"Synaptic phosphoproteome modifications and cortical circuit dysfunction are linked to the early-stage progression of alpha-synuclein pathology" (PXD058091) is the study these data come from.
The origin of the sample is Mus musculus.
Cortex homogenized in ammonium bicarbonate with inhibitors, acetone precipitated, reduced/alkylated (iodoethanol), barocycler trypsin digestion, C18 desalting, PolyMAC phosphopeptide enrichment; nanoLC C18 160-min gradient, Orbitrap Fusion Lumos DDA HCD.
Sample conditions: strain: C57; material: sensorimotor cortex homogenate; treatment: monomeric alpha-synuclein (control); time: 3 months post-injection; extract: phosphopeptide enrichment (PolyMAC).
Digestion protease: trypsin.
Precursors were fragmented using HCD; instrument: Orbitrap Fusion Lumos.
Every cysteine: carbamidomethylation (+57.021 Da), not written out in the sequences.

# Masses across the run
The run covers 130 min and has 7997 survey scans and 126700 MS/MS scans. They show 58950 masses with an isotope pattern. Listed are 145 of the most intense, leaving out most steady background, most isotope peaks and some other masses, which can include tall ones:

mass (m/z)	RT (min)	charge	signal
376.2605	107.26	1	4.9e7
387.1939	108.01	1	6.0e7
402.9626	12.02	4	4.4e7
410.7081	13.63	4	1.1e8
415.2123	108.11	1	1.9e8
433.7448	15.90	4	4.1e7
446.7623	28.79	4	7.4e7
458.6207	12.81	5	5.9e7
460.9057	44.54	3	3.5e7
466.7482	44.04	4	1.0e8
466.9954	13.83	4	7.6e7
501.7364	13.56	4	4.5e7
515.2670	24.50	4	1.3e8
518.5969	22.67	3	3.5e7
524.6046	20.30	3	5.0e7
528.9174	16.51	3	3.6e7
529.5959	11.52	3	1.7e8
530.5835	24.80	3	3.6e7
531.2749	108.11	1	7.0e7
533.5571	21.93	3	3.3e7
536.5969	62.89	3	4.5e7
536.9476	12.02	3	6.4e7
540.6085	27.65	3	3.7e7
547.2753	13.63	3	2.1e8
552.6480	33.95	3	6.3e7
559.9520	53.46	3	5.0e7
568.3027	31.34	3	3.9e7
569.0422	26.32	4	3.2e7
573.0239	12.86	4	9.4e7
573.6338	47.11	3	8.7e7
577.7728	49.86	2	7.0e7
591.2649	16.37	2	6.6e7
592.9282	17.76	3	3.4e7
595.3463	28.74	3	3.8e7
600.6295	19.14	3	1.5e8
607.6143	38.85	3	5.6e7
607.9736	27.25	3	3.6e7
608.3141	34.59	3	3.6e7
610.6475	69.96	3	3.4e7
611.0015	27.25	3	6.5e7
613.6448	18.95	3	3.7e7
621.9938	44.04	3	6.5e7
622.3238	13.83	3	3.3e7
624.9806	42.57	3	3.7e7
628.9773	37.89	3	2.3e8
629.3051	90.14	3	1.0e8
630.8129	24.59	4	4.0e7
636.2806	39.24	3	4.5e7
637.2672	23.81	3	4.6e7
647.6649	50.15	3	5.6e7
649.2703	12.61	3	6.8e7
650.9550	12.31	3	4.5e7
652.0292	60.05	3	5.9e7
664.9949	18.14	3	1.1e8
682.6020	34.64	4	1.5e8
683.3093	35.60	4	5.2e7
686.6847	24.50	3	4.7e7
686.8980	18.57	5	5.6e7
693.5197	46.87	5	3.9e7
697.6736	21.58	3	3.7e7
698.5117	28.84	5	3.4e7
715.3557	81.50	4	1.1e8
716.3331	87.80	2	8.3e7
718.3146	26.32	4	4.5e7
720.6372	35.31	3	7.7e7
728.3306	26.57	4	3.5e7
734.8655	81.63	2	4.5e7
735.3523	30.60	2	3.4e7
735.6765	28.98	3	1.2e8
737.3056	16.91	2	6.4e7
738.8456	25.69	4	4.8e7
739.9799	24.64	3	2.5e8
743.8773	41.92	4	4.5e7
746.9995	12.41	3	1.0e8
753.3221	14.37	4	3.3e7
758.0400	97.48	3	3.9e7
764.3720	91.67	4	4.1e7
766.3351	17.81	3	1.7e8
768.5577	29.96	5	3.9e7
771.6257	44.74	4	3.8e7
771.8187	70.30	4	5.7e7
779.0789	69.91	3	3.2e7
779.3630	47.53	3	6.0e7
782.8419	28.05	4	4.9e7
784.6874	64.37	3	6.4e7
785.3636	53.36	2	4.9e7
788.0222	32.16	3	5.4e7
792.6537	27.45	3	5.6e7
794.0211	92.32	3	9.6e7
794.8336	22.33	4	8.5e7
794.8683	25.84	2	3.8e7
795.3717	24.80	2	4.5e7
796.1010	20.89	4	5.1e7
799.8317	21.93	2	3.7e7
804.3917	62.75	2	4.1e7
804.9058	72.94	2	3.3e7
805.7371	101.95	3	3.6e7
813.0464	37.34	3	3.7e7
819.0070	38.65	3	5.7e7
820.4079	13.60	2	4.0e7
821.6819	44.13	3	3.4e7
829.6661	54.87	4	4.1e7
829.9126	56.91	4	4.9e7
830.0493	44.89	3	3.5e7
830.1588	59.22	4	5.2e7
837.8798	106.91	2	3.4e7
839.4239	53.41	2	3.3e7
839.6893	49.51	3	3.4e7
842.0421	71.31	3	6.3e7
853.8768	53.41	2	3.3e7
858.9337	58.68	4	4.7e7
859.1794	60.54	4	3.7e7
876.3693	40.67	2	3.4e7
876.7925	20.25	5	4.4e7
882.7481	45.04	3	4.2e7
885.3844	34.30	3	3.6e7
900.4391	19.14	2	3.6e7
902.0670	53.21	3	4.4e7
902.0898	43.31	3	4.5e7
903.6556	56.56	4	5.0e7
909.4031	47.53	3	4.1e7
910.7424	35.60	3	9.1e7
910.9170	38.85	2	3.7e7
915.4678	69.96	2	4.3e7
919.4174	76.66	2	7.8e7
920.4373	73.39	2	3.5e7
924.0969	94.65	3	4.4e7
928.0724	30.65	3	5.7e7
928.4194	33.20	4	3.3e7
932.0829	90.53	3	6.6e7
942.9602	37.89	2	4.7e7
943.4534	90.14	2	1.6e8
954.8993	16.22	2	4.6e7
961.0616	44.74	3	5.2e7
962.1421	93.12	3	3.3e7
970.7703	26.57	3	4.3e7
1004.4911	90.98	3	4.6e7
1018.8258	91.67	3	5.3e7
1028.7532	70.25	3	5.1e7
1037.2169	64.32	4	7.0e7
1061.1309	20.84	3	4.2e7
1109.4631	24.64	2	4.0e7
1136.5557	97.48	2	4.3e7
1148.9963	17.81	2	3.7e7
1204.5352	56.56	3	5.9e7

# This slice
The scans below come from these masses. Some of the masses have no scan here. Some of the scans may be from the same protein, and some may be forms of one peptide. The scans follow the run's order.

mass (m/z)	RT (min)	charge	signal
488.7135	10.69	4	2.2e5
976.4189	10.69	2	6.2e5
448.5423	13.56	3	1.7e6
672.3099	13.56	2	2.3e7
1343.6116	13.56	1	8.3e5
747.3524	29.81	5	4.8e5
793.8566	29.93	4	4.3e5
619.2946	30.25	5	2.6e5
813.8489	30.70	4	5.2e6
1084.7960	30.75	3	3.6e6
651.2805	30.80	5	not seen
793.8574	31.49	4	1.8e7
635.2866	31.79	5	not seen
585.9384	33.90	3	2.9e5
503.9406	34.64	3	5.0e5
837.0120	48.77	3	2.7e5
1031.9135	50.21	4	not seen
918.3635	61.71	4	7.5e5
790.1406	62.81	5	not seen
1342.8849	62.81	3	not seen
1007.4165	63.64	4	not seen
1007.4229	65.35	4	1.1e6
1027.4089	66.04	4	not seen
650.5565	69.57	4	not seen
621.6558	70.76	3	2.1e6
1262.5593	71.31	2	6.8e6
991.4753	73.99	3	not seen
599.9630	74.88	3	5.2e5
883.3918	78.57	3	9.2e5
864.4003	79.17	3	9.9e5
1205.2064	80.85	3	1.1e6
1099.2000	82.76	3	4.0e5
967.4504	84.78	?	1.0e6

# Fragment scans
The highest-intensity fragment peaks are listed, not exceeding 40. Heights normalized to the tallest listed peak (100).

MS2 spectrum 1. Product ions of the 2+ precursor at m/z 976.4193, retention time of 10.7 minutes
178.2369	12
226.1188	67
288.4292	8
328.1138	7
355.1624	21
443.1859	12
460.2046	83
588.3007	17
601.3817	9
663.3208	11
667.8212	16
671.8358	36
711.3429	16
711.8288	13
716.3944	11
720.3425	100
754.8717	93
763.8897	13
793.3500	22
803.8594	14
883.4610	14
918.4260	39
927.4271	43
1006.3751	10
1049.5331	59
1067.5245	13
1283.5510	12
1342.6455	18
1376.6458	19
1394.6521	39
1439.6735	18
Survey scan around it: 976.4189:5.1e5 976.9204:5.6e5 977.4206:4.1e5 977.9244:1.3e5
What it could be:
  ETDPS(+79.97)PEERDKKPQES (highly likely, 90%)
From: Band 4.1-like protein 1 (Epb41l1, Q9Z2H5)
What each peak is: int. PQ (226.1188), b3-H2O (328.1138), int. PQE (355.1624), y4 (460.2046), y5 (588.3007), y11-NH3++ (663.3208), y11++ (671.8358), y6 (716.3944), y13-H3PO4++ (754.8717), y13++ (803.8594), parent-H3PO4++ (927.4271), b12-H3PO4 (1394.6521)

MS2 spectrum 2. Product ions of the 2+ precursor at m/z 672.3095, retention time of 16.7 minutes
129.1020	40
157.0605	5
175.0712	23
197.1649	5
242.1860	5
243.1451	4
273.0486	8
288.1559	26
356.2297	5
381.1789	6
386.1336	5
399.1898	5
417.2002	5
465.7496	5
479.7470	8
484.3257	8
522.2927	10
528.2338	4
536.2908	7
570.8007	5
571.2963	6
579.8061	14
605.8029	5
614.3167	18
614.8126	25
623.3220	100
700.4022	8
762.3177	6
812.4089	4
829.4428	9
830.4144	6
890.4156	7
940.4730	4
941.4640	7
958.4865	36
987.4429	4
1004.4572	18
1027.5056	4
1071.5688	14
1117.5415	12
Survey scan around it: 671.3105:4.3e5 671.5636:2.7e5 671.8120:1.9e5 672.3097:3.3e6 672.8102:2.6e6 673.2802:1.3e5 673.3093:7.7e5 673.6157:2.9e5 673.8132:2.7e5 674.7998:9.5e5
What it could be:
  KLNKTDEEISS(+79.97) (highly likely, 85%)
  KLNKTDEEIS(+79.97)S (less likely, 10%)
From: Syntaxin-binding protein 1 (Stxbp1, O08599)
What each peak is (best match): y2-H3PO4 (175.0712), b2 (242.1860), int. NK (243.1451), y2 (273.0486), y3-H3PO4 (288.1559), b3 (356.2297), y3 (386.1336), y4-H3PO4 (417.2002), b8++ (479.7470), b4 (484.3257), b9++ (536.2908), b10-H2O++ (570.8007), b10-NH3++ (571.2963), b10++ (579.8061), parent-H3PO4++ (623.3220), b6 (700.4022), y7-H3PO4 (762.3177), b7 (829.4428), y8-H3PO4 (890.4156), b8-H2O (940.4730), b8-NH3 (941.4640), b8 (958.4865), y9-H3PO4 (1004.4572), b9 (1071.5688), y10-H3PO4 (1117.5415)

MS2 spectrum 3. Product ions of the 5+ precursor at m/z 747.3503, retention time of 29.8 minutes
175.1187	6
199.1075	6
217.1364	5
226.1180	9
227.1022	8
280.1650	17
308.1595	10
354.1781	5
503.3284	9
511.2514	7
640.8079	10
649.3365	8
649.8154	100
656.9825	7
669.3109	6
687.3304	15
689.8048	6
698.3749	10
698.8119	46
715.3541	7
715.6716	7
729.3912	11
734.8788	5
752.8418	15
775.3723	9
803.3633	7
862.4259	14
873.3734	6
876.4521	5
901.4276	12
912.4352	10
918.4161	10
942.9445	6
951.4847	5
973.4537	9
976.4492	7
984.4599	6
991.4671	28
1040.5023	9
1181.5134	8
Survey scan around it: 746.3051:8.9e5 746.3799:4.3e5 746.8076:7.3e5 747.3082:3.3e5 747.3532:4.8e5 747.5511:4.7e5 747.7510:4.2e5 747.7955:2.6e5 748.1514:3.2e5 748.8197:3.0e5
What it could be:
  KAQEETPQQPEAAAAVTT(+79.97)PVTPAGHSHPETNSNEK (highly likely, 85%)
From: Band 4.1-like protein 1 (Epb41l1, Q9Z2H5)
What each peak is: b12++ (669.3109), b6 (687.3304), y14++ (752.8418), y15++ (803.3633), y17++ (901.4276), b8 (912.4352), y8 (918.4161), y18-H3PO4++ (942.9445), b9 (1040.5023)

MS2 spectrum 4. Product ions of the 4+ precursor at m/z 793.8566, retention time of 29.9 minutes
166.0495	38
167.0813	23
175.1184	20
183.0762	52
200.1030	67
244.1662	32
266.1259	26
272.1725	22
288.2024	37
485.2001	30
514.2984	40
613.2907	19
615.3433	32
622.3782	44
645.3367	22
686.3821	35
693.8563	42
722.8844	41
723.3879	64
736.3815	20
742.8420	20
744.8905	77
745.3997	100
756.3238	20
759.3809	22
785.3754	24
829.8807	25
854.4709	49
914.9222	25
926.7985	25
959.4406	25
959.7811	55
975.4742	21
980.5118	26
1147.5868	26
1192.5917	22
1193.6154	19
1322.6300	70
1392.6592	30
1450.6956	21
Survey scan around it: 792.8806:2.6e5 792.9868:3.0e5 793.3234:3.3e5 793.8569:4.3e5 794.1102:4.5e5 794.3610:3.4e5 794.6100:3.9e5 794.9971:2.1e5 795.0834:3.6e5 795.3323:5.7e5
What it could be:
  AQPSDNAPEKGNKS(+79.97)PSPPPDGS(+79.97)PAATPEIR (about even, 45%)
  AQPSDNAPEKGNKSPS(+79.97)PPPDGS(+79.97)PAATPEIR (less likely, 35%)
  AQPS(+79.97)DNAPEKGNKSPSPPPDGS(+79.97)PAATPEIR (less likely, 5%)
From: Myc box-dependent-interacting protein 1 (Bin1, O08539)
What each peak is (best match): y1 (175.1184), b2-NH3 (183.0762), b2 (200.1030), y2 (288.2024), int. PSDNA (485.2001), y4 (514.2984), y5 (615.3433), y6 (686.3821), y14-H3PO4++ (693.8563), y14++ (742.8420), y8 (854.4709), y10-H3PO4 (980.5118), y12-H3PO4 (1192.5917)

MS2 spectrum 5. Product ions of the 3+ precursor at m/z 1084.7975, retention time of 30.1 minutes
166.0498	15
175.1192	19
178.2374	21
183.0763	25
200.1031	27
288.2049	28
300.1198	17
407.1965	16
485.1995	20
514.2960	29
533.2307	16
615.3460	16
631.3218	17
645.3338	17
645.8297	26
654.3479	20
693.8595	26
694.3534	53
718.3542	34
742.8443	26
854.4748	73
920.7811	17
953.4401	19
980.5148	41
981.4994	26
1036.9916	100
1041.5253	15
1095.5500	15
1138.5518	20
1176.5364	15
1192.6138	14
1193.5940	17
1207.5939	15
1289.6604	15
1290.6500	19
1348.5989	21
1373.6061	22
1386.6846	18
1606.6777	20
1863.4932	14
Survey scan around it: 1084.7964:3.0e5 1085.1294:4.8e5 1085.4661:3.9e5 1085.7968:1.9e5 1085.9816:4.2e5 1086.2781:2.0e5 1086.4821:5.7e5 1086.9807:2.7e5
What it could be:
  AQPSDNAPEKGNKS(+79.97)PS(+79.97)PPPDGS(+79.97)PAATPEIR (about even, 60%)
  AQPS(+79.97)DNAPEKGNKSPS(+79.97)PPPDGS(+79.97)PAATPEIR (less likely, 10%)
  AQPS(+79.97)DNAPEKGNKS(+79.97)PSPPPDGS(+79.97)PAATPEIR (less likely, 10%)
From: Myc box-dependent-interacting protein 1 (Bin1, O08539)
What each peak is (best match): y1 (175.1192), b2-NH3 (183.0763), b2 (200.1031), y2 (288.2049), int. PSD (300.1198), int. PPPD (407.1965), int. PSDNA (485.1995), y4 (514.2960), y5 (615.3460), y13-H3PO4++ (645.3338), y13-H3PO4++ iso1 (645.8297), y14-H3PO4++ (693.8595), y14++ (742.8443), y8 (854.4748), y10-H3PO4 (980.5148), y11-H3PO4 (1095.5500), y13-H3PO4 (1289.6604)

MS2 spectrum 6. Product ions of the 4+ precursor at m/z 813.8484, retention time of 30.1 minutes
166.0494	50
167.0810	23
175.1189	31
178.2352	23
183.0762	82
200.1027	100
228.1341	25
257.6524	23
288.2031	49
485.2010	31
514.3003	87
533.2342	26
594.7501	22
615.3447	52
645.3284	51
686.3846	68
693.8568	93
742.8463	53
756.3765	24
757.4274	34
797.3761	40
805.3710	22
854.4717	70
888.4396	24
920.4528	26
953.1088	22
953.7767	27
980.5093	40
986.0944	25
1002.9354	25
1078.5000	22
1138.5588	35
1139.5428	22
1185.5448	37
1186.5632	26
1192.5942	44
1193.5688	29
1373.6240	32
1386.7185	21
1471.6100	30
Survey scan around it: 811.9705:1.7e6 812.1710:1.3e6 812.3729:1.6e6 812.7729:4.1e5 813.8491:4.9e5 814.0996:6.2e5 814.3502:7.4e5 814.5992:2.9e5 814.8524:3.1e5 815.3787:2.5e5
What it could be:
  AQPSDNAPEKGNKS(+79.97)PS(+79.97)PPPDGS(+79.97)PAATPEIR (about even, 55%)
  AQPS(+79.97)DNAPEKGNKS(+79.97)PSPPPDGS(+79.97)PAATPEIR (less likely, 10%)
  AQPS(+79.97)DNAPEKGNKSPS(+79.97)PPPDGS(+79.97)PAATPEIR (less likely, 10%)
From: Myc box-dependent-interacting protein 1 (Bin1, O08539), if the peptide is right
What each peak is (best match): y1 (175.1189), b2-NH3 (183.0762), b2 (200.1027), y4++ (257.6524), y2 (288.2031), int. PSDNA (485.2010), y4 (514.3003), y5 (615.3447), y13-H3PO4++ (645.3284), y6 (686.3846), y14-H3PO4++ (693.8568), y14++ (742.8463), y7 (757.4274), y8 (854.4717), y10-H3PO4 (980.5093), y27+++ (986.0944), y10 (1078.5000), y12-H3PO4 (1192.5942), y14-H3PO4 (1386.7185)

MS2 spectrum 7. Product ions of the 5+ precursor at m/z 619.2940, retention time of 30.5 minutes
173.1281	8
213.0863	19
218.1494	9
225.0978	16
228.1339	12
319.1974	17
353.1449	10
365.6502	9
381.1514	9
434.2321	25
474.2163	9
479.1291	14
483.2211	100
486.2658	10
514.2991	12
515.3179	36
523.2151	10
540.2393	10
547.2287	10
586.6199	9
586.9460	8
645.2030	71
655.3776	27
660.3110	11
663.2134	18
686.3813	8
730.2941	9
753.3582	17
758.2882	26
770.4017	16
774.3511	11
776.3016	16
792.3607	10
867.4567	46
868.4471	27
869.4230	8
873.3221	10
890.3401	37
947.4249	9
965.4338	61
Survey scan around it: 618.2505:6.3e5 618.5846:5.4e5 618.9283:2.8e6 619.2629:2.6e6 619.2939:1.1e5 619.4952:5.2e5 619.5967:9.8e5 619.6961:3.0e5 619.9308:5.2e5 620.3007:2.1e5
What it could be:
  AQPSDNAPEKGNKSPSPPPDGS(+79.97)PAATPEIR (less likely, 20%)
  AQPSDNAPEKGNKSPS(+79.97)PPPDGSPAATPEIR (less likely, 15%)
  AQPSDNAPEKGNKS(+79.97)PSPPPDGSPAATPEIR (less likely, 15%)
From: Myc box-dependent-interacting protein 1 (Bin1, O08539), if the peptide is right
What each peak is (best match): y4 (514.2991), b13-H2O++ (660.3110), y6 (686.3813)

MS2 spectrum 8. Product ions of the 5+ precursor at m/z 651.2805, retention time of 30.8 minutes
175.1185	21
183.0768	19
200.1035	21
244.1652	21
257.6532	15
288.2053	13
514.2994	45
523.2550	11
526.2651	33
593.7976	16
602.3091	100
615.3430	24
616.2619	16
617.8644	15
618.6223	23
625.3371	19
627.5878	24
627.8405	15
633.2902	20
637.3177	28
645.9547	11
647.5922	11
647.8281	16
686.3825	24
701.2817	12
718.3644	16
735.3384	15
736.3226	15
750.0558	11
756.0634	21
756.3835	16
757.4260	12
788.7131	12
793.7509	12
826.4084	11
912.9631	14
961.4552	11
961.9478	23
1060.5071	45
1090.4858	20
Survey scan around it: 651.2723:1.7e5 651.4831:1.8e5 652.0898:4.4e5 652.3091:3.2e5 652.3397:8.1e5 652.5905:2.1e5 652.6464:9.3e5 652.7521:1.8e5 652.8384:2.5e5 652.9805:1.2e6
What it could be:
  AQPSDNAPEKGNKS(+79.97)PS(+79.97)PPPDGS(+79.97)PAATPEIR (less likely, 35%)
  AQPS(+79.97)DNAPEKGNKSPS(+79.97)PPPDGS(+79.97)PAATPEIR (less likely, 10%)
  AQPS(+79.97)DNAPEKGNKS(+79.97)PSPPPDGS(+79.97)PAATPEIR (less likely, 10%)
From: Myc box-dependent-interacting protein 1 (Bin1, O08539), if the peptide is right
What each peak is (best match): y1 (175.1185), b2-NH3 (183.0768), b2 (200.1035), y4++ (257.6532), y2 (288.2053), y4 (514.2994), int. PEKGN (526.2651), y5 (615.3430), y6 (686.3825), y7 (757.4260)

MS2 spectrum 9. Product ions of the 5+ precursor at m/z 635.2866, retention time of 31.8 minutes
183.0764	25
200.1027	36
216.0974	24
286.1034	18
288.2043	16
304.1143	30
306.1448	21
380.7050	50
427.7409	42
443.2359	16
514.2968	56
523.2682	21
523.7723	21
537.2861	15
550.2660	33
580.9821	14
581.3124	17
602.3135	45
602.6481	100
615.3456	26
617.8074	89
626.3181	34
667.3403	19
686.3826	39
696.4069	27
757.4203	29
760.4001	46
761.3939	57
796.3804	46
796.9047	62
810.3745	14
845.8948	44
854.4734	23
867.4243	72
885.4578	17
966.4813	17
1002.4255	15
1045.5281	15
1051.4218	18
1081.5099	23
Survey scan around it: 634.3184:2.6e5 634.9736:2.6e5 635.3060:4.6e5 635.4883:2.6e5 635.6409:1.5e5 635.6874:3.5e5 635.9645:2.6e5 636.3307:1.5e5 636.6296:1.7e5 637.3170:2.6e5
What it could be:
  AQPSDNAPEKGNKS(+79.97)PSPPPDGS(+79.97)PAATPEIR (less likely, 20%)
  AQPSDNAPEKGNKSPS(+79.97)PPPDGS(+79.97)PAATPEIR (less likely, 20%)
  AQPSDNAPEKGNKS(+79.97)PS(+79.97)PPPDGSPAATPEIR (less likely, 15%)
From: Myc box-dependent-interacting protein 1 (Bin1, O08539), if the peptide is right
What each peak is (best match): b2-NH3 (183.0764), b2 (200.1027), y2 (288.2043), y8++ (427.7409), y4 (514.2968), y5 (615.3456), y6 (686.3826), y7 (757.4203), y8 (854.4734)

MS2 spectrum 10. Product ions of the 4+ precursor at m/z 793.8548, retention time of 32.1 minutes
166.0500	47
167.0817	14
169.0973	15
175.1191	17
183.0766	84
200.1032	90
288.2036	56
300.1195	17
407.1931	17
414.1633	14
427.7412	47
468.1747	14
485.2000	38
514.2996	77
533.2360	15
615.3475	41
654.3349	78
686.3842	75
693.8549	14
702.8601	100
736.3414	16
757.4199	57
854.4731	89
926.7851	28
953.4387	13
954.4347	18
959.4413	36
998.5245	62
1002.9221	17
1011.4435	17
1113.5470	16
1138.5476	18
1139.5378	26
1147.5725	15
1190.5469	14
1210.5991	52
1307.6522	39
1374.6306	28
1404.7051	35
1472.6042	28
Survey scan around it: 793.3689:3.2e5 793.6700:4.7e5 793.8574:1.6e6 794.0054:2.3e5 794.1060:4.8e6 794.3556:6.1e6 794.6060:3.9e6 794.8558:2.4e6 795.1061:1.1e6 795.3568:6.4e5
What it could be:
  AQPSDNAPEKGNKS(+79.97)PS(+79.97)PPPDGSPAATPEIR (more likely than not, 65%)
  AQPS(+79.97)DNAPEKGNKS(+79.97)PSPPPDGSPAATPEIR (less likely, 15%)
  AQPS(+79.97)DNAPEKGNKSPS(+79.97)PPPDGSPAATPEIR (less likely, 10%)
From: Myc box-dependent-interacting protein 1 (Bin1, O08539)
What each peak is (best match): int. AP (169.0973), y1 (175.1191), b2-NH3 (183.0766), b2 (200.1032), y2 (288.2036), int. PSD (300.1195), int. PPPD (407.1931), int. PSDN (414.1633), y8++ (427.7412), int. PSDNA (485.2000), y4 (514.2996), y5 (615.3475), y13++ (654.3349), y6 (686.3842), y14-H2O++ (693.8549), y14++ (702.8601), y7 (757.4199), y8 (854.4731), y10 (998.5245), y11 (1113.5470), y12 (1210.5991), y13 (1307.6522), y14 (1404.7051)

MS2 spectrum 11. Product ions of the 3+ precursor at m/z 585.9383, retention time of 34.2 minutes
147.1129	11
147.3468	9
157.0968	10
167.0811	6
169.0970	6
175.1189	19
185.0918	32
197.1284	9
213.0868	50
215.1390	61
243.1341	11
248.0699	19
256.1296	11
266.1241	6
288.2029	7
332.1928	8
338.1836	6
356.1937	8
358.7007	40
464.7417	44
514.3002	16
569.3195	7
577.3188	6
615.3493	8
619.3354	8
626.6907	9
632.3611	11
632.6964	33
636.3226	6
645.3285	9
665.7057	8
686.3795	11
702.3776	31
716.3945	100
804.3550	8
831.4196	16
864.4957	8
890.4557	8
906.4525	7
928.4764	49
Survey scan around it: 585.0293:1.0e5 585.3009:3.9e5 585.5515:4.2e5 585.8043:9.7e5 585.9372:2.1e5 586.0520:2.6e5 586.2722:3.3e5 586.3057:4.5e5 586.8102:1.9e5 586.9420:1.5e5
What it could be:
  SPSPPPDGS(+79.97)PAATPEIR (more likely than not, 80%)
  SPS(+79.97)PPPDGSPAATPEIR (less likely, 15%)
From: Myc box-dependent-interacting protein 1 (Bin1, O08539)
What each peak is (best match): a2 (157.0968), b2-H2O (167.0811), y1 (175.1189), b2 (185.0918), y2 (288.2029), y4 (514.3002), y5 (615.3493), y13-H3PO4++ (645.3285), y6 (686.3795), b9-H3PO4 (804.3550)

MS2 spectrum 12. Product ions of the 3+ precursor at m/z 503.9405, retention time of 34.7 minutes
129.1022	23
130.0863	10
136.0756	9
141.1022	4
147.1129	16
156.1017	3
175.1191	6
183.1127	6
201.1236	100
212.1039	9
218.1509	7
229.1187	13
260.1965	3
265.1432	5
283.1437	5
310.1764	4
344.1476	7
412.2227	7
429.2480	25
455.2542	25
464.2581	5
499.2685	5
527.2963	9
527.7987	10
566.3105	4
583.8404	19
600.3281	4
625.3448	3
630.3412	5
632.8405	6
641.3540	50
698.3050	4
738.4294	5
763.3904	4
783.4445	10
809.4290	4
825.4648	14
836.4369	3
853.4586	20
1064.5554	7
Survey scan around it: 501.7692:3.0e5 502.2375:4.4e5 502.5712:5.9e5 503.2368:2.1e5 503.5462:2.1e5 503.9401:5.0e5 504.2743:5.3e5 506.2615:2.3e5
What it could be:
  DLDINRPGTVPNAK (almost certain, 99%)
From: Protein NDRG4 (Ndrg4, Q8BTG7)
What each peak is: y1-H2O (129.1022), y1-NH3 (130.0863), y1 (147.1129), a2 (201.1236), int. PN (212.1039), y2 (218.1509), b2 (229.1187), int. PNA (283.1437), b3 (344.1476), y4-NH3 (412.2227), y4 (429.2480), int. DINR (499.2685), y10++ (527.2963), y10++ iso1 (527.7987), y11++ (583.8404), y12-NH3++ (632.8405), y12++ (641.3540), y8 (783.4445), b10-NH3 (1064.5554)

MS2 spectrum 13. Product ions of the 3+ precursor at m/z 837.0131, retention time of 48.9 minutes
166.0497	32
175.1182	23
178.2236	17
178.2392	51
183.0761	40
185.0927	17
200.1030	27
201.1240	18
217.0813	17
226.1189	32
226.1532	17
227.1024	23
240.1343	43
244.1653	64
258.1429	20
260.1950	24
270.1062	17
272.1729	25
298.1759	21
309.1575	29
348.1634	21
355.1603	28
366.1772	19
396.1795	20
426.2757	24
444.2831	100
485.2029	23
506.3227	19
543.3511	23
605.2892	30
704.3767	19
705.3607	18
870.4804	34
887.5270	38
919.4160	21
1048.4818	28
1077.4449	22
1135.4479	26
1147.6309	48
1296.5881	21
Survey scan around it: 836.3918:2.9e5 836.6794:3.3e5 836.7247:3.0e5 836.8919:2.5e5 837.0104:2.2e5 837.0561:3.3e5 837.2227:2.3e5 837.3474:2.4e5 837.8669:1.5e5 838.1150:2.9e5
What it could be:
  GSLDSDNDDS(+79.97)DCPYSEKVPSIK picked at isotope +1 (about even, 50%)
  GS(+79.97)LDSDNDDSDCPYSEKVPSIK picked at isotope +1 (less likely, 25%)
  GSLDS(+79.97)DNDDSDCPYSEKVPSIK picked at isotope +1 (less likely, 10%)
From: Electrogenic sodium bicarbonate cotransporter 1 (Slc4a4, O88343)
What each peak is (best match): b3-H2O (240.1343), b3 (258.1429), y2 (260.1950), int. PSI (298.1759), b4-H2O (355.1603), y4-H2O (426.2757), y4 (444.2831), y5 (543.3511), int. PYSEK (605.2892), y8-NH3 (870.4804), y8 (887.5270), y10 (1147.6309)

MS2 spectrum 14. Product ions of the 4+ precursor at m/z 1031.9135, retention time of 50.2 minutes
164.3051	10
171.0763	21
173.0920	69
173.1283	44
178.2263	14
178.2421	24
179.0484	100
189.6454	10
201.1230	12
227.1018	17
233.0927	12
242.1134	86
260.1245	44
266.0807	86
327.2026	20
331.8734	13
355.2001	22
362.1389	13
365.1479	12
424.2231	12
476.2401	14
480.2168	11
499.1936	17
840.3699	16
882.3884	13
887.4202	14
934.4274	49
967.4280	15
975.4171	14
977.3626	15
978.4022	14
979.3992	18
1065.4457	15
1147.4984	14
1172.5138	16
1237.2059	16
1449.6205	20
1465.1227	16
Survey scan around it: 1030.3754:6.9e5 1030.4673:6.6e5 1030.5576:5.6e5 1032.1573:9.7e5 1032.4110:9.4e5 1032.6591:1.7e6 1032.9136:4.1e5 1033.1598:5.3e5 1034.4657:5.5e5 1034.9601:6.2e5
What it could be: no peptide assigned

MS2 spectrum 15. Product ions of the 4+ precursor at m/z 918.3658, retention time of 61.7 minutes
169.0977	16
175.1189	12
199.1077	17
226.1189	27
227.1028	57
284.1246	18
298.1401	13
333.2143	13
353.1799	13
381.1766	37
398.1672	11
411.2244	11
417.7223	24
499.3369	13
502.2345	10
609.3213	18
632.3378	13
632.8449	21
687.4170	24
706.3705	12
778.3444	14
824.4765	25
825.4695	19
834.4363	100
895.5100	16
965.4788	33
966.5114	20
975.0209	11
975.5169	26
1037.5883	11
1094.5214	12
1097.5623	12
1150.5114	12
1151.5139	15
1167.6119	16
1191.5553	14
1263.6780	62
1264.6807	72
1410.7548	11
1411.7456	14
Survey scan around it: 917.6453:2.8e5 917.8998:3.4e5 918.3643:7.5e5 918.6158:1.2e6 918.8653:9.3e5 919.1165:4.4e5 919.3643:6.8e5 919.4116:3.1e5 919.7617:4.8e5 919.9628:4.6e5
What it could be:
  GPSSQEDESGGLEDS(+79.97)PDRGACST(+79.97)PEMPQFESVK (less likely, 10%)
  GPS(+79.97)SQEDESGGLEDS(+79.97)PDRGACSTPEMPQFESVK (less likely, 10%)
  GPSS(+79.97)QEDESGGLEDS(+79.97)PDRGACSTPEMPQFESVK (less likely, 5%)
  GPSSQEDESGGLEDS(+79.97)PDRGACS(+79.97)TPEMPQFESVK (less likely, 5%)
From: Band 4.1-like protein 1 (Epb41l1, Q9Z2H5), if the peptide is right
What each peak is (best match): y3 (333.2143), y7++ (417.7223), int. PQFE (502.2345), y5 (609.3213), y7 (834.4363), y8 (965.4788), y9 (1094.5214)

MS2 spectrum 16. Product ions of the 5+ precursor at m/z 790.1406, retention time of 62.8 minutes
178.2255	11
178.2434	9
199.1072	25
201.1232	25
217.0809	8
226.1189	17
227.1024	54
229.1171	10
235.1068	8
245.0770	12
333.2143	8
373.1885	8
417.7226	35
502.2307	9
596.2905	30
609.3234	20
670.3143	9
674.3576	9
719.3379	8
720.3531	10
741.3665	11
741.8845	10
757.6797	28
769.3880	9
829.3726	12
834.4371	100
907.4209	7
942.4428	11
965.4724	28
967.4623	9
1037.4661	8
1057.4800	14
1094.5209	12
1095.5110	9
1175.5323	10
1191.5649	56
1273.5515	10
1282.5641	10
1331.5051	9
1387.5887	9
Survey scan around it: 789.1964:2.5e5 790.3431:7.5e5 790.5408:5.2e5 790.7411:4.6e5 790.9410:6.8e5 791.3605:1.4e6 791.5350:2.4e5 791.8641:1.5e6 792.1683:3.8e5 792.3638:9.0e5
What it could be:
  DLKGPSSQEDESGGLEDS(+79.97)PDRGACSTPEMPQFESVK (more likely than not, 65%)
  DLKGPSSQEDESGGLEDSPDRGACST(+79.97)PEMPQFESVK (less likely, 10%)
  DLKGPSSQEDESGGLEDSPDRGACS(+79.97)TPEMPQFESVK (less likely, 10%)
From: Band 4.1-like protein 1 (Epb41l1, Q9Z2H5)
What each peak is (best match): b4-NH3++ (199.1072), a2 (201.1232), int. ES (217.0809), int. PQ (226.1189), int. PE (227.1024), b2 (229.1171), int. ED (245.0770), y3 (333.2143), int. PQF (373.1885), y7++ (417.7226), int. PQFE (502.2307), y10++ (596.2905), y5 (609.3234), y6-NH3 (720.3531), y7 (834.4371), b9 (942.4428), y8 (965.4724), b10 (1057.4800), y9 (1094.5209), y10 (1191.5649), b12 (1273.5515), b14 (1387.5887)

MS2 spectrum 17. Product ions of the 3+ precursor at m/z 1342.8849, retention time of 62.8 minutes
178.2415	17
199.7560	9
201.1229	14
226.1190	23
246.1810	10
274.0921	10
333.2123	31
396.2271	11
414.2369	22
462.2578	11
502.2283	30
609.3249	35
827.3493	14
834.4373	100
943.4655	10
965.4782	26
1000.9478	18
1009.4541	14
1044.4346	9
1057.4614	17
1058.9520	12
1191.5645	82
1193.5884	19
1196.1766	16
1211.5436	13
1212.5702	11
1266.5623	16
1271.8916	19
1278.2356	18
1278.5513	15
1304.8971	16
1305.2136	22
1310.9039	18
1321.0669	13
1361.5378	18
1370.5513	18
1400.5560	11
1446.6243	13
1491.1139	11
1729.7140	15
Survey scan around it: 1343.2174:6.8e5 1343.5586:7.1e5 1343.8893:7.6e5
What it could be:
  DLKGPSSQEDESGGLEDS(+79.97)PDRGACST(+79.97)PEMPQFESVK (less likely, 30%)
  DLKGPSSQEDESGGLEDS(+79.97)PDRGACS(+79.97)TPEMPQFESVK (less likely, 15%)
  DLKGPSS(+79.97)QEDESGGLEDSPDRGACST(+79.97)PEMPQFESVK (less likely, 10%)
  DLKGPS(+79.97)SQEDESGGLEDSPDRGACST(+79.97)PEMPQFESVK (less likely, 5%)
From: Band 4.1-like protein 1 (Epb41l1, Q9Z2H5), if the peptide is right
What each peak is (best match): a2 (201.1229), int. PQ (226.1190), y2 (246.1810), y3 (333.2123), b4-H2O (396.2271), b4 (414.2369), y4 (462.2578), int. PQFE (502.2283), y5 (609.3249), y7 (834.4373), y8 (965.4782), y18-H3PO4++ (1009.4541), b10 (1057.4614), y10 (1191.5645), b14-NH3 (1370.5513), y15-H2O (1729.7140)

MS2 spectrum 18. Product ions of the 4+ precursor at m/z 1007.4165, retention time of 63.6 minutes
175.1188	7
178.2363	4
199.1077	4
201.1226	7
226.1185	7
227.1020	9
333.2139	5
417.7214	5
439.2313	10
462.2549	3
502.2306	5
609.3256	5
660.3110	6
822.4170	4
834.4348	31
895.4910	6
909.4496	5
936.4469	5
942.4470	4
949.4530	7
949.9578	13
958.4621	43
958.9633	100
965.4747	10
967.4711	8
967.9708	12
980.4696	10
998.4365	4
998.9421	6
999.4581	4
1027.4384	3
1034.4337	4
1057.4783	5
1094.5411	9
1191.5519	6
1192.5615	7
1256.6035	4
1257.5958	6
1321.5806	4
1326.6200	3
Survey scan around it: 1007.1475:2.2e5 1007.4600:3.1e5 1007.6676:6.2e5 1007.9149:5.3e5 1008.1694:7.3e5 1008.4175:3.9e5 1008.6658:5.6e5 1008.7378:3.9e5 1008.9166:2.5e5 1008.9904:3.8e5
What it could be:
  DLKGPSSQEDESGGLEDS(+79.97)PDRGACST(+79.97)PEMPQFESVK (less likely, 25%)
  DLKGPSSQEDESGGLEDS(+79.97)PDRGACS(+79.97)TPEMPQFESVK (less likely, 10%)
  DLKGPSSQEDES(+79.97)GGLEDSPDRGACST(+79.97)PEMPQFESVK (less likely, 5%)
  DLKGPSSQEDES(+79.97)GGLEDS(+79.97)PDRGACSTPEMPQFESVK (less likely, 5%)
From: Band 4.1-like protein 1 (Epb41l1, Q9Z2H5), if the peptide is right
What each peak is (best match): b4-NH3++ (199.1077), a2 (201.1226), y3 (333.2139), y7++ (417.7214), y4 (462.2549), int. PQFE (502.2306), y5 (609.3256), y7 (834.4348), b9 (942.4470), y8 (965.4747), b10 (1057.4783)

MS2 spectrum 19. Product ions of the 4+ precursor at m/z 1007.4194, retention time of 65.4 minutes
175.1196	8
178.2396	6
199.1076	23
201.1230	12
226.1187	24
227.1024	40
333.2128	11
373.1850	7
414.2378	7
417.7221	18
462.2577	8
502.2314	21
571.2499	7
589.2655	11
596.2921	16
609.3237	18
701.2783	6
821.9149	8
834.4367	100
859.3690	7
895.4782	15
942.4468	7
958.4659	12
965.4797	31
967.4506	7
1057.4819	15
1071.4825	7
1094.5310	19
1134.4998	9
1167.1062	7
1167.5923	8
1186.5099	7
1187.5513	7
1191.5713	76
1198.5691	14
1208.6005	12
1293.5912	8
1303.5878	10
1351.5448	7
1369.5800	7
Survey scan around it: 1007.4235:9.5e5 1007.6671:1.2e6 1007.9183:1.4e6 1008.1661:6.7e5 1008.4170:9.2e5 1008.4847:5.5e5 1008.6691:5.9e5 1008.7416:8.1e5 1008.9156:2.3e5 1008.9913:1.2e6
What it could be:
  DLKGPSSQEDES(+79.97)GGLEDS(+79.97)PDRGACSTPEMPQFESVK (less likely, 35%)
  DLKGPSSQEDESGGLEDS(+79.97)PDRGACST(+79.97)PEMPQFESVK (less likely, 20%)
  DLKGPSSQEDESGGLEDS(+79.97)PDRGACS(+79.97)TPEMPQFESVK (less likely, 20%)
  DLKGPSSQEDES(+79.97)GGLEDSPDRGACST(+79.97)PEMPQFESVK (less likely, 5%)
From: Band 4.1-like protein 1 (Epb41l1, Q9Z2H5), if the peptide is right
What each peak is (best match): b4-NH3++ (199.1076), a2 (201.1230), int. PQ (226.1187), int. PE (227.1024), y3 (333.2128), int. PQF (373.1850), b4 (414.2378), y7++ (417.7221), y4 (462.2577), int. PQFE (502.2314), int. PQFES (589.2655), y10++ (596.2921), y5 (609.3237), y7 (834.4367), b9 (942.4468), y8 (965.4797), b10 (1057.4819), y9 (1094.5310), b11 (1186.5099), y10 (1191.5713), b14-H3PO4 (1369.5800)

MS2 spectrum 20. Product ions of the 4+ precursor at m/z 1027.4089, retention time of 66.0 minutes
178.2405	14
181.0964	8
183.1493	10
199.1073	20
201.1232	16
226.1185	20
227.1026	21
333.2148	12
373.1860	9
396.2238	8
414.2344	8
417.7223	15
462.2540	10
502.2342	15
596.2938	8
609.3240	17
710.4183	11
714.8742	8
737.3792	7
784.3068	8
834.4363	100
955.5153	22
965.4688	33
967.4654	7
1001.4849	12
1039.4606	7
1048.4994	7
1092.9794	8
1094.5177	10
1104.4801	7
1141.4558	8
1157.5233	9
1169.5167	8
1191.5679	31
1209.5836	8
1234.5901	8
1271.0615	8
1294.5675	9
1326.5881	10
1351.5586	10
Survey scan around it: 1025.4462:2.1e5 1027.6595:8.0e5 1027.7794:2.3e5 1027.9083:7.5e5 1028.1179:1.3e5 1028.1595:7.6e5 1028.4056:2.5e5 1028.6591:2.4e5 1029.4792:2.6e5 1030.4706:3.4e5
What it could be:
  DLKGPSS(+79.97)QEDESGGLEDS(+79.97)PDRGACST(+79.97)PEMPQFESVK (less likely, 10%)
  DLKGPS(+79.97)SQEDESGGLEDS(+79.97)PDRGACST(+79.97)PEMPQFESVK (less likely, 10%)
  DLKGPSS(+79.97)QEDESGGLEDS(+79.97)PDRGACS(+79.97)TPEMPQFESVK (less likely, 10%)
  DLKGPSS(+79.97)QEDES(+79.97)GGLEDS(+79.97)PDRGACSTPEMPQFESVK (less likely, 10%)
From: Band 4.1-like protein 1 (Epb41l1, Q9Z2H5), if the peptide is right
What each peak is (best match): b4-NH3++ (199.1073), a2 (201.1232), int. PQ (226.1185), int. PE (227.1026), y3 (333.2148), int. PQF (373.1860), b4-H2O (396.2238), b4 (414.2344), y7++ (417.7223), y4 (462.2540), y10++ (596.2938), y5 (609.3240), y6 (737.3792), y7 (834.4363), y8 (965.4688), b10-H3PO4 (1039.4606), y9 (1094.5177), y10 (1191.5679)

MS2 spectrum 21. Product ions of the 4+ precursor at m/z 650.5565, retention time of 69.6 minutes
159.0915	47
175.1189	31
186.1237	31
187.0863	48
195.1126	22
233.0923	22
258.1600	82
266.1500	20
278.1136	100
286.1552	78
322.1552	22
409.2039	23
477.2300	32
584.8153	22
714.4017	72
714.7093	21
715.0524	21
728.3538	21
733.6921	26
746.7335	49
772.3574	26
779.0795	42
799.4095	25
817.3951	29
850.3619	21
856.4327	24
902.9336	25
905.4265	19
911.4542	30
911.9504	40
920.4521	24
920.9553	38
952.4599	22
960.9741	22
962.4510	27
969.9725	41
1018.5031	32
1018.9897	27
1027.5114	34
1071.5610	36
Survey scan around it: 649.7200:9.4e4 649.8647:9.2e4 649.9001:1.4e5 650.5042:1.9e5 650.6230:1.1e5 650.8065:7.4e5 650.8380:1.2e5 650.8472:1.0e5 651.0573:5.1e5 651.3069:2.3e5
What it could be:
  VWYNVENWRPAVTS(+79.97)PDKNSEK (about even, 60%)
  VWYNVENWRPAVT(+79.97)SPDKNSEK (less likely, 25%)
From: DmX-like protein 1 (Dmxl1, Q6PNC0)
What each peak is (best match): imm W (159.0915), a2 (258.1600), b2 (286.1552), y7++ (409.2039), y4 (477.2300), y7-H2O (799.4095), y7 (817.3951), b7 (905.4265), y16-H3PO4++ (920.4521), y16-H3PO4++ iso1 (920.9553), y17-H3PO4++ (969.9725), y17++ (1018.9897)

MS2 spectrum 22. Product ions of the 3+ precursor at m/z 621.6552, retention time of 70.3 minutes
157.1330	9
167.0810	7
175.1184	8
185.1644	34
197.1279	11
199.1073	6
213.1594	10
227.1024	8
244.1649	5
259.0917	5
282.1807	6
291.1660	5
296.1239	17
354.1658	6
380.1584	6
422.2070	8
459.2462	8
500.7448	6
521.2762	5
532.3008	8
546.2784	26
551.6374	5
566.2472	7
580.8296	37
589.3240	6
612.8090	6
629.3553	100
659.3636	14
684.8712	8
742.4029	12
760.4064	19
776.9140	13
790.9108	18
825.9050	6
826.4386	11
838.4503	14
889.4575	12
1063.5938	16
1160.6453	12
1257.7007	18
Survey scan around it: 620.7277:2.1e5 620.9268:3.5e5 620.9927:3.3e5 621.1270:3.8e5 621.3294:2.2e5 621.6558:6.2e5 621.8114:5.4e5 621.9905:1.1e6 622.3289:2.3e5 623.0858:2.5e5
What it could be:
  LVS(+79.97)PEPPPKGFLVMGSK (almost certain, 99%)
From: Band 4.1-like protein 1 (Epb41l1, Q9Z2H5)
What each peak is: a2 (185.1644), int. PE-CO (199.1073), b2 (213.1594), int. PE (227.1024), b3-H3PO4 (282.1807), y3 (291.1660), b3 (380.1584), y4 (422.2070), y5 (521.2762), y10++ (532.3008), y11++ (580.8296), y12++ (629.3553), y13-H2O++ (684.8712), y14++ (742.4029), y15-H3PO4++ (776.9140), y15++ (825.9050), y8 (838.4503), y10 (1063.5938), y11 (1160.6453), y12 (1257.7007)

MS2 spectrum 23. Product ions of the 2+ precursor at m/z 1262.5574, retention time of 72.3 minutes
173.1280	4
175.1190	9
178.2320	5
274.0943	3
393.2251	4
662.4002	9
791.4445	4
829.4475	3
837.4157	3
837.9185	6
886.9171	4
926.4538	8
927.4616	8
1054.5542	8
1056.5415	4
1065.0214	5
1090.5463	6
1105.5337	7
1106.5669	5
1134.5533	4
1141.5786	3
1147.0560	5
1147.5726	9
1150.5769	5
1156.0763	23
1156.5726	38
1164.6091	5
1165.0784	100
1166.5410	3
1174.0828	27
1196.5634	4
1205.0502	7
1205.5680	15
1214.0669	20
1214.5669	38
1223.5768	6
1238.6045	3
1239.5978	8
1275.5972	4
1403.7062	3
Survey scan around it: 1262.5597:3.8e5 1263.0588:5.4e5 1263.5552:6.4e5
What it could be:
  SLPELDRDKS(+79.97)DSET(+79.97)EGLVFAR (about even, 45%)
  SLPELDRDKS(+79.97)DS(+79.97)ETEGLVFAR (about even, 40%)
From: a variant or close relative of Band 4.1-like protein 1 (Epb41l1, Q9Z2H5)
What each peak is (best match): a2 (173.1280), y1 (175.1190), y3 (393.2251), y6 (662.4002), y7 (791.4445), b8 (926.4538), b8 iso1 (927.4616), b9 (1054.5542), y10-H3PO4 (1090.5463), b11-H3PO4 (1238.6045)

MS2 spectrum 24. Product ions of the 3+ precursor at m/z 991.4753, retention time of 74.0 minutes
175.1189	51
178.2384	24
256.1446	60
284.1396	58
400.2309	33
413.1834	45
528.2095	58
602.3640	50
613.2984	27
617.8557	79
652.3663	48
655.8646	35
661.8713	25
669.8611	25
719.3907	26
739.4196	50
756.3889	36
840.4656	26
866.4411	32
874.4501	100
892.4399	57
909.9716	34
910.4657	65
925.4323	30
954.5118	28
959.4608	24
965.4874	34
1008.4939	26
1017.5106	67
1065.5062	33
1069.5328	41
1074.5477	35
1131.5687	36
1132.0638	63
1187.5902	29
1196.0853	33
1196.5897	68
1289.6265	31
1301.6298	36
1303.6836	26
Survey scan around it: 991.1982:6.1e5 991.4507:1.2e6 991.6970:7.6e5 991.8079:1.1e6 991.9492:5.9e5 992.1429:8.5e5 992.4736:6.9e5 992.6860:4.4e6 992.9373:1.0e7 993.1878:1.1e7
What it could be:
  LSPWEDLSQAPTMDS(+79.97)PLEKNPRPAGR (highly likely, 90%)
From: Phospholipid phosphatase-related protein type 2 (Plppr2, Q8VCY8)
What each peak is: y1 (175.1189), y4 (400.2309), int. PWE (413.1834), int. PWED (528.2095), b5 (613.2984), y11++ (617.8557), y12-H3PO4++ (652.3663), y16-H3PO4++ (874.4501), y17-H3PO4++ (909.9716), y17-H3PO4++ iso1 (910.4657), y19-H3PO4++ (1017.5106), y21-H3PO4++ (1131.5687), y21-H3PO4++ iso1 (1132.0638), y22-H3PO4++ (1196.0853), y22-H3PO4++ iso1 (1196.5897)

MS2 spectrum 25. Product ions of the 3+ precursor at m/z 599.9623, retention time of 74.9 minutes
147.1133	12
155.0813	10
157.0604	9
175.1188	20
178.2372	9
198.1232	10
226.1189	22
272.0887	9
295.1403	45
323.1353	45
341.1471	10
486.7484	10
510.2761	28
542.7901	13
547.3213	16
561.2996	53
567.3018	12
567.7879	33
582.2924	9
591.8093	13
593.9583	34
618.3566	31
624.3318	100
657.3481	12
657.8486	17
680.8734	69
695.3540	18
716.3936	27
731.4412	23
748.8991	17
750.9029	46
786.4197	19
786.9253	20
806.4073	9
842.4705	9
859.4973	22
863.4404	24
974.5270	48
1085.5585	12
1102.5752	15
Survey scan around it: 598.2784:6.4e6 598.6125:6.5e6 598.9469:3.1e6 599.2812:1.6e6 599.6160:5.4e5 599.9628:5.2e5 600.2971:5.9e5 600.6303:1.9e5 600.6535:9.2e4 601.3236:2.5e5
What it could be:
  QAS(+79.97)ALIDRPAPFFER (almost certain, 99%)
From: Band 4.1-like protein 1 (Epb41l1, Q9Z2H5)
What each peak is: y1 (175.1188), y3++ (226.1189), y8++ (510.2761), parent-H3PO4+++ (567.3018), y9++ (567.7879), parent-H2O+++ (593.9583), y10++ (624.3318), y11++ (680.8734), y5 (695.3540), y12++ (716.3936), y13-H3PO4++ (750.9029), y14-H3PO4++ (786.4197), y14-H3PO4++ iso1 (786.9253), y7 (863.4404)

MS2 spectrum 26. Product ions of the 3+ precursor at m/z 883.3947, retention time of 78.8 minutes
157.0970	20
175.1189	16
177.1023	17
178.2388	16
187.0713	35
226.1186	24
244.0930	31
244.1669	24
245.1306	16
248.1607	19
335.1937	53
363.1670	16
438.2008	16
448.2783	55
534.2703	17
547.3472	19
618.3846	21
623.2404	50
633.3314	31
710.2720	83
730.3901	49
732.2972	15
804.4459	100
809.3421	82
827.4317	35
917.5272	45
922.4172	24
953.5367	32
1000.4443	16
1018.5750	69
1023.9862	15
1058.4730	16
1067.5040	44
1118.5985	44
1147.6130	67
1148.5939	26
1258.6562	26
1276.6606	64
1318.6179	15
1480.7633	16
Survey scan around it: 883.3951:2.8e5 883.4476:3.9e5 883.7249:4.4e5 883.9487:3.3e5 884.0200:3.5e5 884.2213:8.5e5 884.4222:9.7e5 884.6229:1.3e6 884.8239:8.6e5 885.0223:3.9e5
What it could be:
  AFFPAPPSSSPVSGES(+79.97)TIVSGACCR (about even, 50%)
  AFFPAPPSSS(+79.97)PVSGESTIVSGACCR (less likely, 10%)
  AFFPAPPSSSPVS(+79.97)GESTIVSGACCR (less likely, 10%)
  AFFPAPPSSSPVSGEST(+79.97)IVSGACCR (less likely, 10%)
From: Phospholipid phosphatase-related protein type 2 (Plppr2, Q8VCY8)
What each peak is (best match): y1 (175.1189), b5 (534.2703), y5 (623.2404), y6 (710.2720), y13++ (732.2972), y7 (809.3421), y8 (922.4172)
Probably mixed in: VGEGFEETLGEAVISTK/2 at m/z 883.45, with b2 (157.0970), y2 (248.1607), y3 (335.1937), y4 (448.2783), y5 (547.3472), y6 (618.3846), y8 (804.4459), y9 (917.5272), y10 (1018.5750), y12 (1276.6606), b13 (1318.6179), y14 (1480.7633)

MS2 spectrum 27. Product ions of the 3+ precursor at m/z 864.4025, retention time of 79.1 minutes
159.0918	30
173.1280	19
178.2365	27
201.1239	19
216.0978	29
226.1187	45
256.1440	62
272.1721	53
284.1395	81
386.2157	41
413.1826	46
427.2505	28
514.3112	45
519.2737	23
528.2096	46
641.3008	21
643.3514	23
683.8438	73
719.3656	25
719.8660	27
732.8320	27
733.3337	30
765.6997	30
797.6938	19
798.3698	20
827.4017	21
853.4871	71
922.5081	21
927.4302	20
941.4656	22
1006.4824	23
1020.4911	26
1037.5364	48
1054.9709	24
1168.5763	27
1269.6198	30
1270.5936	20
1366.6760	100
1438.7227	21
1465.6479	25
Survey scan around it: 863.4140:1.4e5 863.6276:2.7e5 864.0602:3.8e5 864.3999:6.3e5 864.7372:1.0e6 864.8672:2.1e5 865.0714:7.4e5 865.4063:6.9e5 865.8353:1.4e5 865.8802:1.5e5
What it could be:
  LSPWEDLSQAPTMDS(+79.97)PLEKNPR (almost certain, 99%)
From: Phospholipid phosphatase-related protein type 2 (Plppr2, Q8VCY8)
What each peak is: imm W (159.0918), a2 (173.1280), b2 (201.1239), int. SQ (216.0978), int. PW-CO (256.1440), y2 (272.1721), int. PW (284.1395), y3 (386.2157), int. PWE (413.1826), y7++ (427.2505), y4 (514.3112), y9-H3PO4++ (519.2737), int. PWED (528.2096), y5 (643.3514), y12-H3PO4++ (683.8438), y13-H3PO4++ (719.3656), y13-H3PO4++ iso1 (719.8660), y12++ (732.8320), y12++ iso1 (733.3337), y20+++ (797.6938), y7 (853.4871), y8-H3PO4 (922.5081), y8 (1020.4911), y9-H3PO4 (1037.5364), y10-H3PO4 (1168.5763), y11-H3PO4 (1269.6198), y12-H3PO4 (1366.6760)

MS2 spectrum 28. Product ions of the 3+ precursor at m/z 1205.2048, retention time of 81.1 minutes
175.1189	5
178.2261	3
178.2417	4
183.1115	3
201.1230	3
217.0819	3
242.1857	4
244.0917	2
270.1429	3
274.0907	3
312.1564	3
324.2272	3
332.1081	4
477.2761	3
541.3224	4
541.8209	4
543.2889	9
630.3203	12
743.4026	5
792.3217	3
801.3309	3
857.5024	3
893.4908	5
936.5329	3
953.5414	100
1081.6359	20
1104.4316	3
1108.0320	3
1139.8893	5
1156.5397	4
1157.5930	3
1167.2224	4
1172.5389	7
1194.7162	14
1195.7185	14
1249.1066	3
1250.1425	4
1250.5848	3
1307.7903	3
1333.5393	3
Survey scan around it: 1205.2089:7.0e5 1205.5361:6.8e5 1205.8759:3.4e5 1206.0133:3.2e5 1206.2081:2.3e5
What it could be:
  ISENYS(+79.97)DKSDVENADESS(+79.97)SSILKPLISPAAER picked at isotope +2 (less likely, 10%)
  ISENYS(+79.97)DKSDVENADES(+79.97)SSSILKPLISPAAER picked at isotope +2 (less likely, 10%)
  ISENYS(+79.97)DKSDVENADESSS(+79.97)SILKPLISPAAER picked at isotope +2 (less likely, 5%)
  ISENY(+79.97)SDKSDVENADESS(+79.97)SSILKPLISPAAER picked at isotope +2 (less likely, 5%)
From: Electrogenic sodium bicarbonate cotransporter 1 (Slc4a4, O88343), if the peptide is right
What each peak is (best match): y1 (175.1189), b2-H2O (183.1115), b2 (201.1230), int. SE (217.0819), int. LK (242.1857), int. EN (244.0917), b3-H2O (312.1564), int. PLI (324.2272), int. DES (332.1081), y9++ (477.2761), y10++ (541.3224), y10++ iso1 (541.8209), y5 (543.2889), y6 (630.3203), y7 (743.4026), y9 (953.5414), y10 (1081.6359), b9 (1104.4316), y11 (1194.7162), y11 iso1 (1195.7185)

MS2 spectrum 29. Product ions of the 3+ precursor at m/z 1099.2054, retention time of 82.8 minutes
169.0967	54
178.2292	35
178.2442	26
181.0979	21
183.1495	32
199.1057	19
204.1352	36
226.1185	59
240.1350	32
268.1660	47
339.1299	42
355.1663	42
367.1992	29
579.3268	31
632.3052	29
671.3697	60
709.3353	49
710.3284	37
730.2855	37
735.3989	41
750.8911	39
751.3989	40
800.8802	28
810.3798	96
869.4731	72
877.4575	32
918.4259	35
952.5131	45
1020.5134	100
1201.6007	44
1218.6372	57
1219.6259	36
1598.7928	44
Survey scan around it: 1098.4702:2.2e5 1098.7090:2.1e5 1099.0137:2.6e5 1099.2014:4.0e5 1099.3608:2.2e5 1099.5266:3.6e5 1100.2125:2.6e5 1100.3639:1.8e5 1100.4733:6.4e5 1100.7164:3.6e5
What it could be:
  GDLSQHATPLPTPAVLPGDS(+79.97)PIT(+79.97)PTPEQIGK picked at isotope +1 (less likely, 35%)
  GDLSQHATPLPT(+79.97)PAVLPGDSPIT(+79.97)PTPEQIGK picked at isotope +1 (less likely, 20%)
From: Target of Myb1 membrane trafficking protein (Tom1, O88746), if the peptide is right
What each peak is (best match): y2 (204.1352), int. PAV (268.1660), b7++ (355.1663), int. PTPA (367.1992), y6 (671.3697), b7 (709.3353), b8 (810.3798), y8 (869.4731), y9-H3PO4 (952.5131), b10 (1020.5134), b12-NH3 (1201.6007)

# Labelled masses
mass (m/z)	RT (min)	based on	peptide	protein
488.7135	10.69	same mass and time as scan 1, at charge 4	ETDPS(+79.97)PEERDKKPQES	Epb41l1
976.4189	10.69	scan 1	ETDPS(+79.97)PEERDKKPQES	Epb41l1
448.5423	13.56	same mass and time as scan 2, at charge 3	KLNKTDEEISS(+79.97) (site uncertain)	Stxbp1
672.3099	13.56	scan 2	KLNKTDEEISS(+79.97) (site uncertain)	Stxbp1
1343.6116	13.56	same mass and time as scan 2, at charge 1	KLNKTDEEISS(+79.97) (site uncertain)	Stxbp1
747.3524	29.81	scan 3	KAQEETPQQPEAAAAVTT(+79.97)PVTPAGHSHPETNSNEK	Epb41l1
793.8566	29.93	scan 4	AQPSDNAPEKGNKS(+79.97)PSPPPDGS(+79.97)PAATPEIR (site uncertain)	Bin1
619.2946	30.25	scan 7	AQPSDNAPEKGNKSPSPPPDGS(+79.97)PAATPEIR (only a guess)	Bin1, if the peptide is right
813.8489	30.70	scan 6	AQPSDNAPEKGNKS(+79.97)PS(+79.97)PPPDGS(+79.97)PAATPEIR (uncertain)	Bin1, if the peptide is right
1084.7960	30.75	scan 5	AQPSDNAPEKGNKS(+79.97)PS(+79.97)PPPDGS(+79.97)PAATPEIR (site uncertain)	Bin1
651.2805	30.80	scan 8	AQPSDNAPEKGNKS(+79.97)PS(+79.97)PPPDGS(+79.97)PAATPEIR (only a guess)	Bin1, if the peptide is right
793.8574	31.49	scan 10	AQPSDNAPEKGNKS(+79.97)PS(+79.97)PPPDGSPAATPEIR (site uncertain)	Bin1
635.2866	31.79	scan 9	AQPSDNAPEKGNKS(+79.97)PSPPPDGS(+79.97)PAATPEIR (only a guess)	Bin1, if the peptide is right
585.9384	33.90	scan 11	SPSPPPDGS(+79.97)PAATPEIR (site uncertain)	Bin1
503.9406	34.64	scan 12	DLDINRPGTVPNAK	Ndrg4
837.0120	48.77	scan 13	GSLDSDNDDS(+79.97)DCPYSEKVPSIK picked at isotope +1 (site uncertain)	Slc4a4
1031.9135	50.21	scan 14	unassigned	-
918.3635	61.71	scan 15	GPSSQEDESGGLEDS(+79.97)PDRGACST(+79.97)PEMPQFESVK (only a guess)	Epb41l1, if the peptide is right
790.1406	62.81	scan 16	DLKGPSSQEDESGGLEDS(+79.97)PDRGACSTPEMPQFESVK (site uncertain)	Epb41l1
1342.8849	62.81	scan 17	DLKGPSSQEDESGGLEDS(+79.97)PDRGACST(+79.97)PEMPQFESVK (only a guess)	Epb41l1, if the peptide is right
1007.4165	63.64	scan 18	DLKGPSSQEDESGGLEDS(+79.97)PDRGACST(+79.97)PEMPQFESVK (only a guess)	Epb41l1, if the peptide is right
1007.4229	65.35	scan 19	DLKGPSSQEDES(+79.97)GGLEDS(+79.97)PDRGACSTPEMPQFESVK (only a guess)	Epb41l1, if the peptide is right
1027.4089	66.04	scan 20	DLKGPSS(+79.97)QEDESGGLEDS(+79.97)PDRGACST(+79.97)PEMPQFESVK (only a guess)	Epb41l1, if the peptide is right
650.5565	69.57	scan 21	VWYNVENWRPAVTS(+79.97)PDKNSEK (site uncertain)	Dmxl1
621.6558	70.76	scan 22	LVS(+79.97)PEPPPKGFLVMGSK	Epb41l1
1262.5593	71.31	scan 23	SLPELDRDKS(+79.97)DSET(+79.97)EGLVFAR (site uncertain)	a variant or close relative of Epb41l1
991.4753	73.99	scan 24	LSPWEDLSQAPTMDS(+79.97)PLEKNPRPAGR	Plppr2
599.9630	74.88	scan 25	QAS(+79.97)ALIDRPAPFFER	Epb41l1
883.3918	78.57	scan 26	AFFPAPPSSSPVSGES(+79.97)TIVSGACCR (site uncertain)	Plppr2
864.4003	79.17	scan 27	LSPWEDLSQAPTMDS(+79.97)PLEKNPR	Plppr2
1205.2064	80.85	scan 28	ISENYS(+79.97)DKSDVENADESS(+79.97)SSILKPLISPAAER picked at isotope +2 (only a guess)	Slc4a4, if the peptide is right
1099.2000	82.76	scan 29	GDLSQHATPLPTPAVLPGDS(+79.97)PIT(+79.97)PTPEQIGK picked at isotope +1 (only a guess)	Tom1, if the peptide is right
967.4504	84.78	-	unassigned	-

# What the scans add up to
- Scans 1, 3, 16, 22, 23 and 25: 6 peptides of Band 4.1-like protein 1 (Epb41l1, Q9Z2H5) or of its close relatives. Scans 15, 17, 18, 19 and 20 may belong here too.
- Scans 4, 5, 10 and 11: 2 peptides of Myc box-dependent-interacting protein 1 (Bin1, O08539). These scans cover residues 283-312 of its 588 residues. Scans 6, 7, 8 and 9 may belong here too.
- Scans 24, 26 and 27: 3 peptides of Phospholipid phosphatase-related protein type 2 (Plppr2, Q8VCY8). These scans cover residues 94-118 and 298-323 of its 343 residues.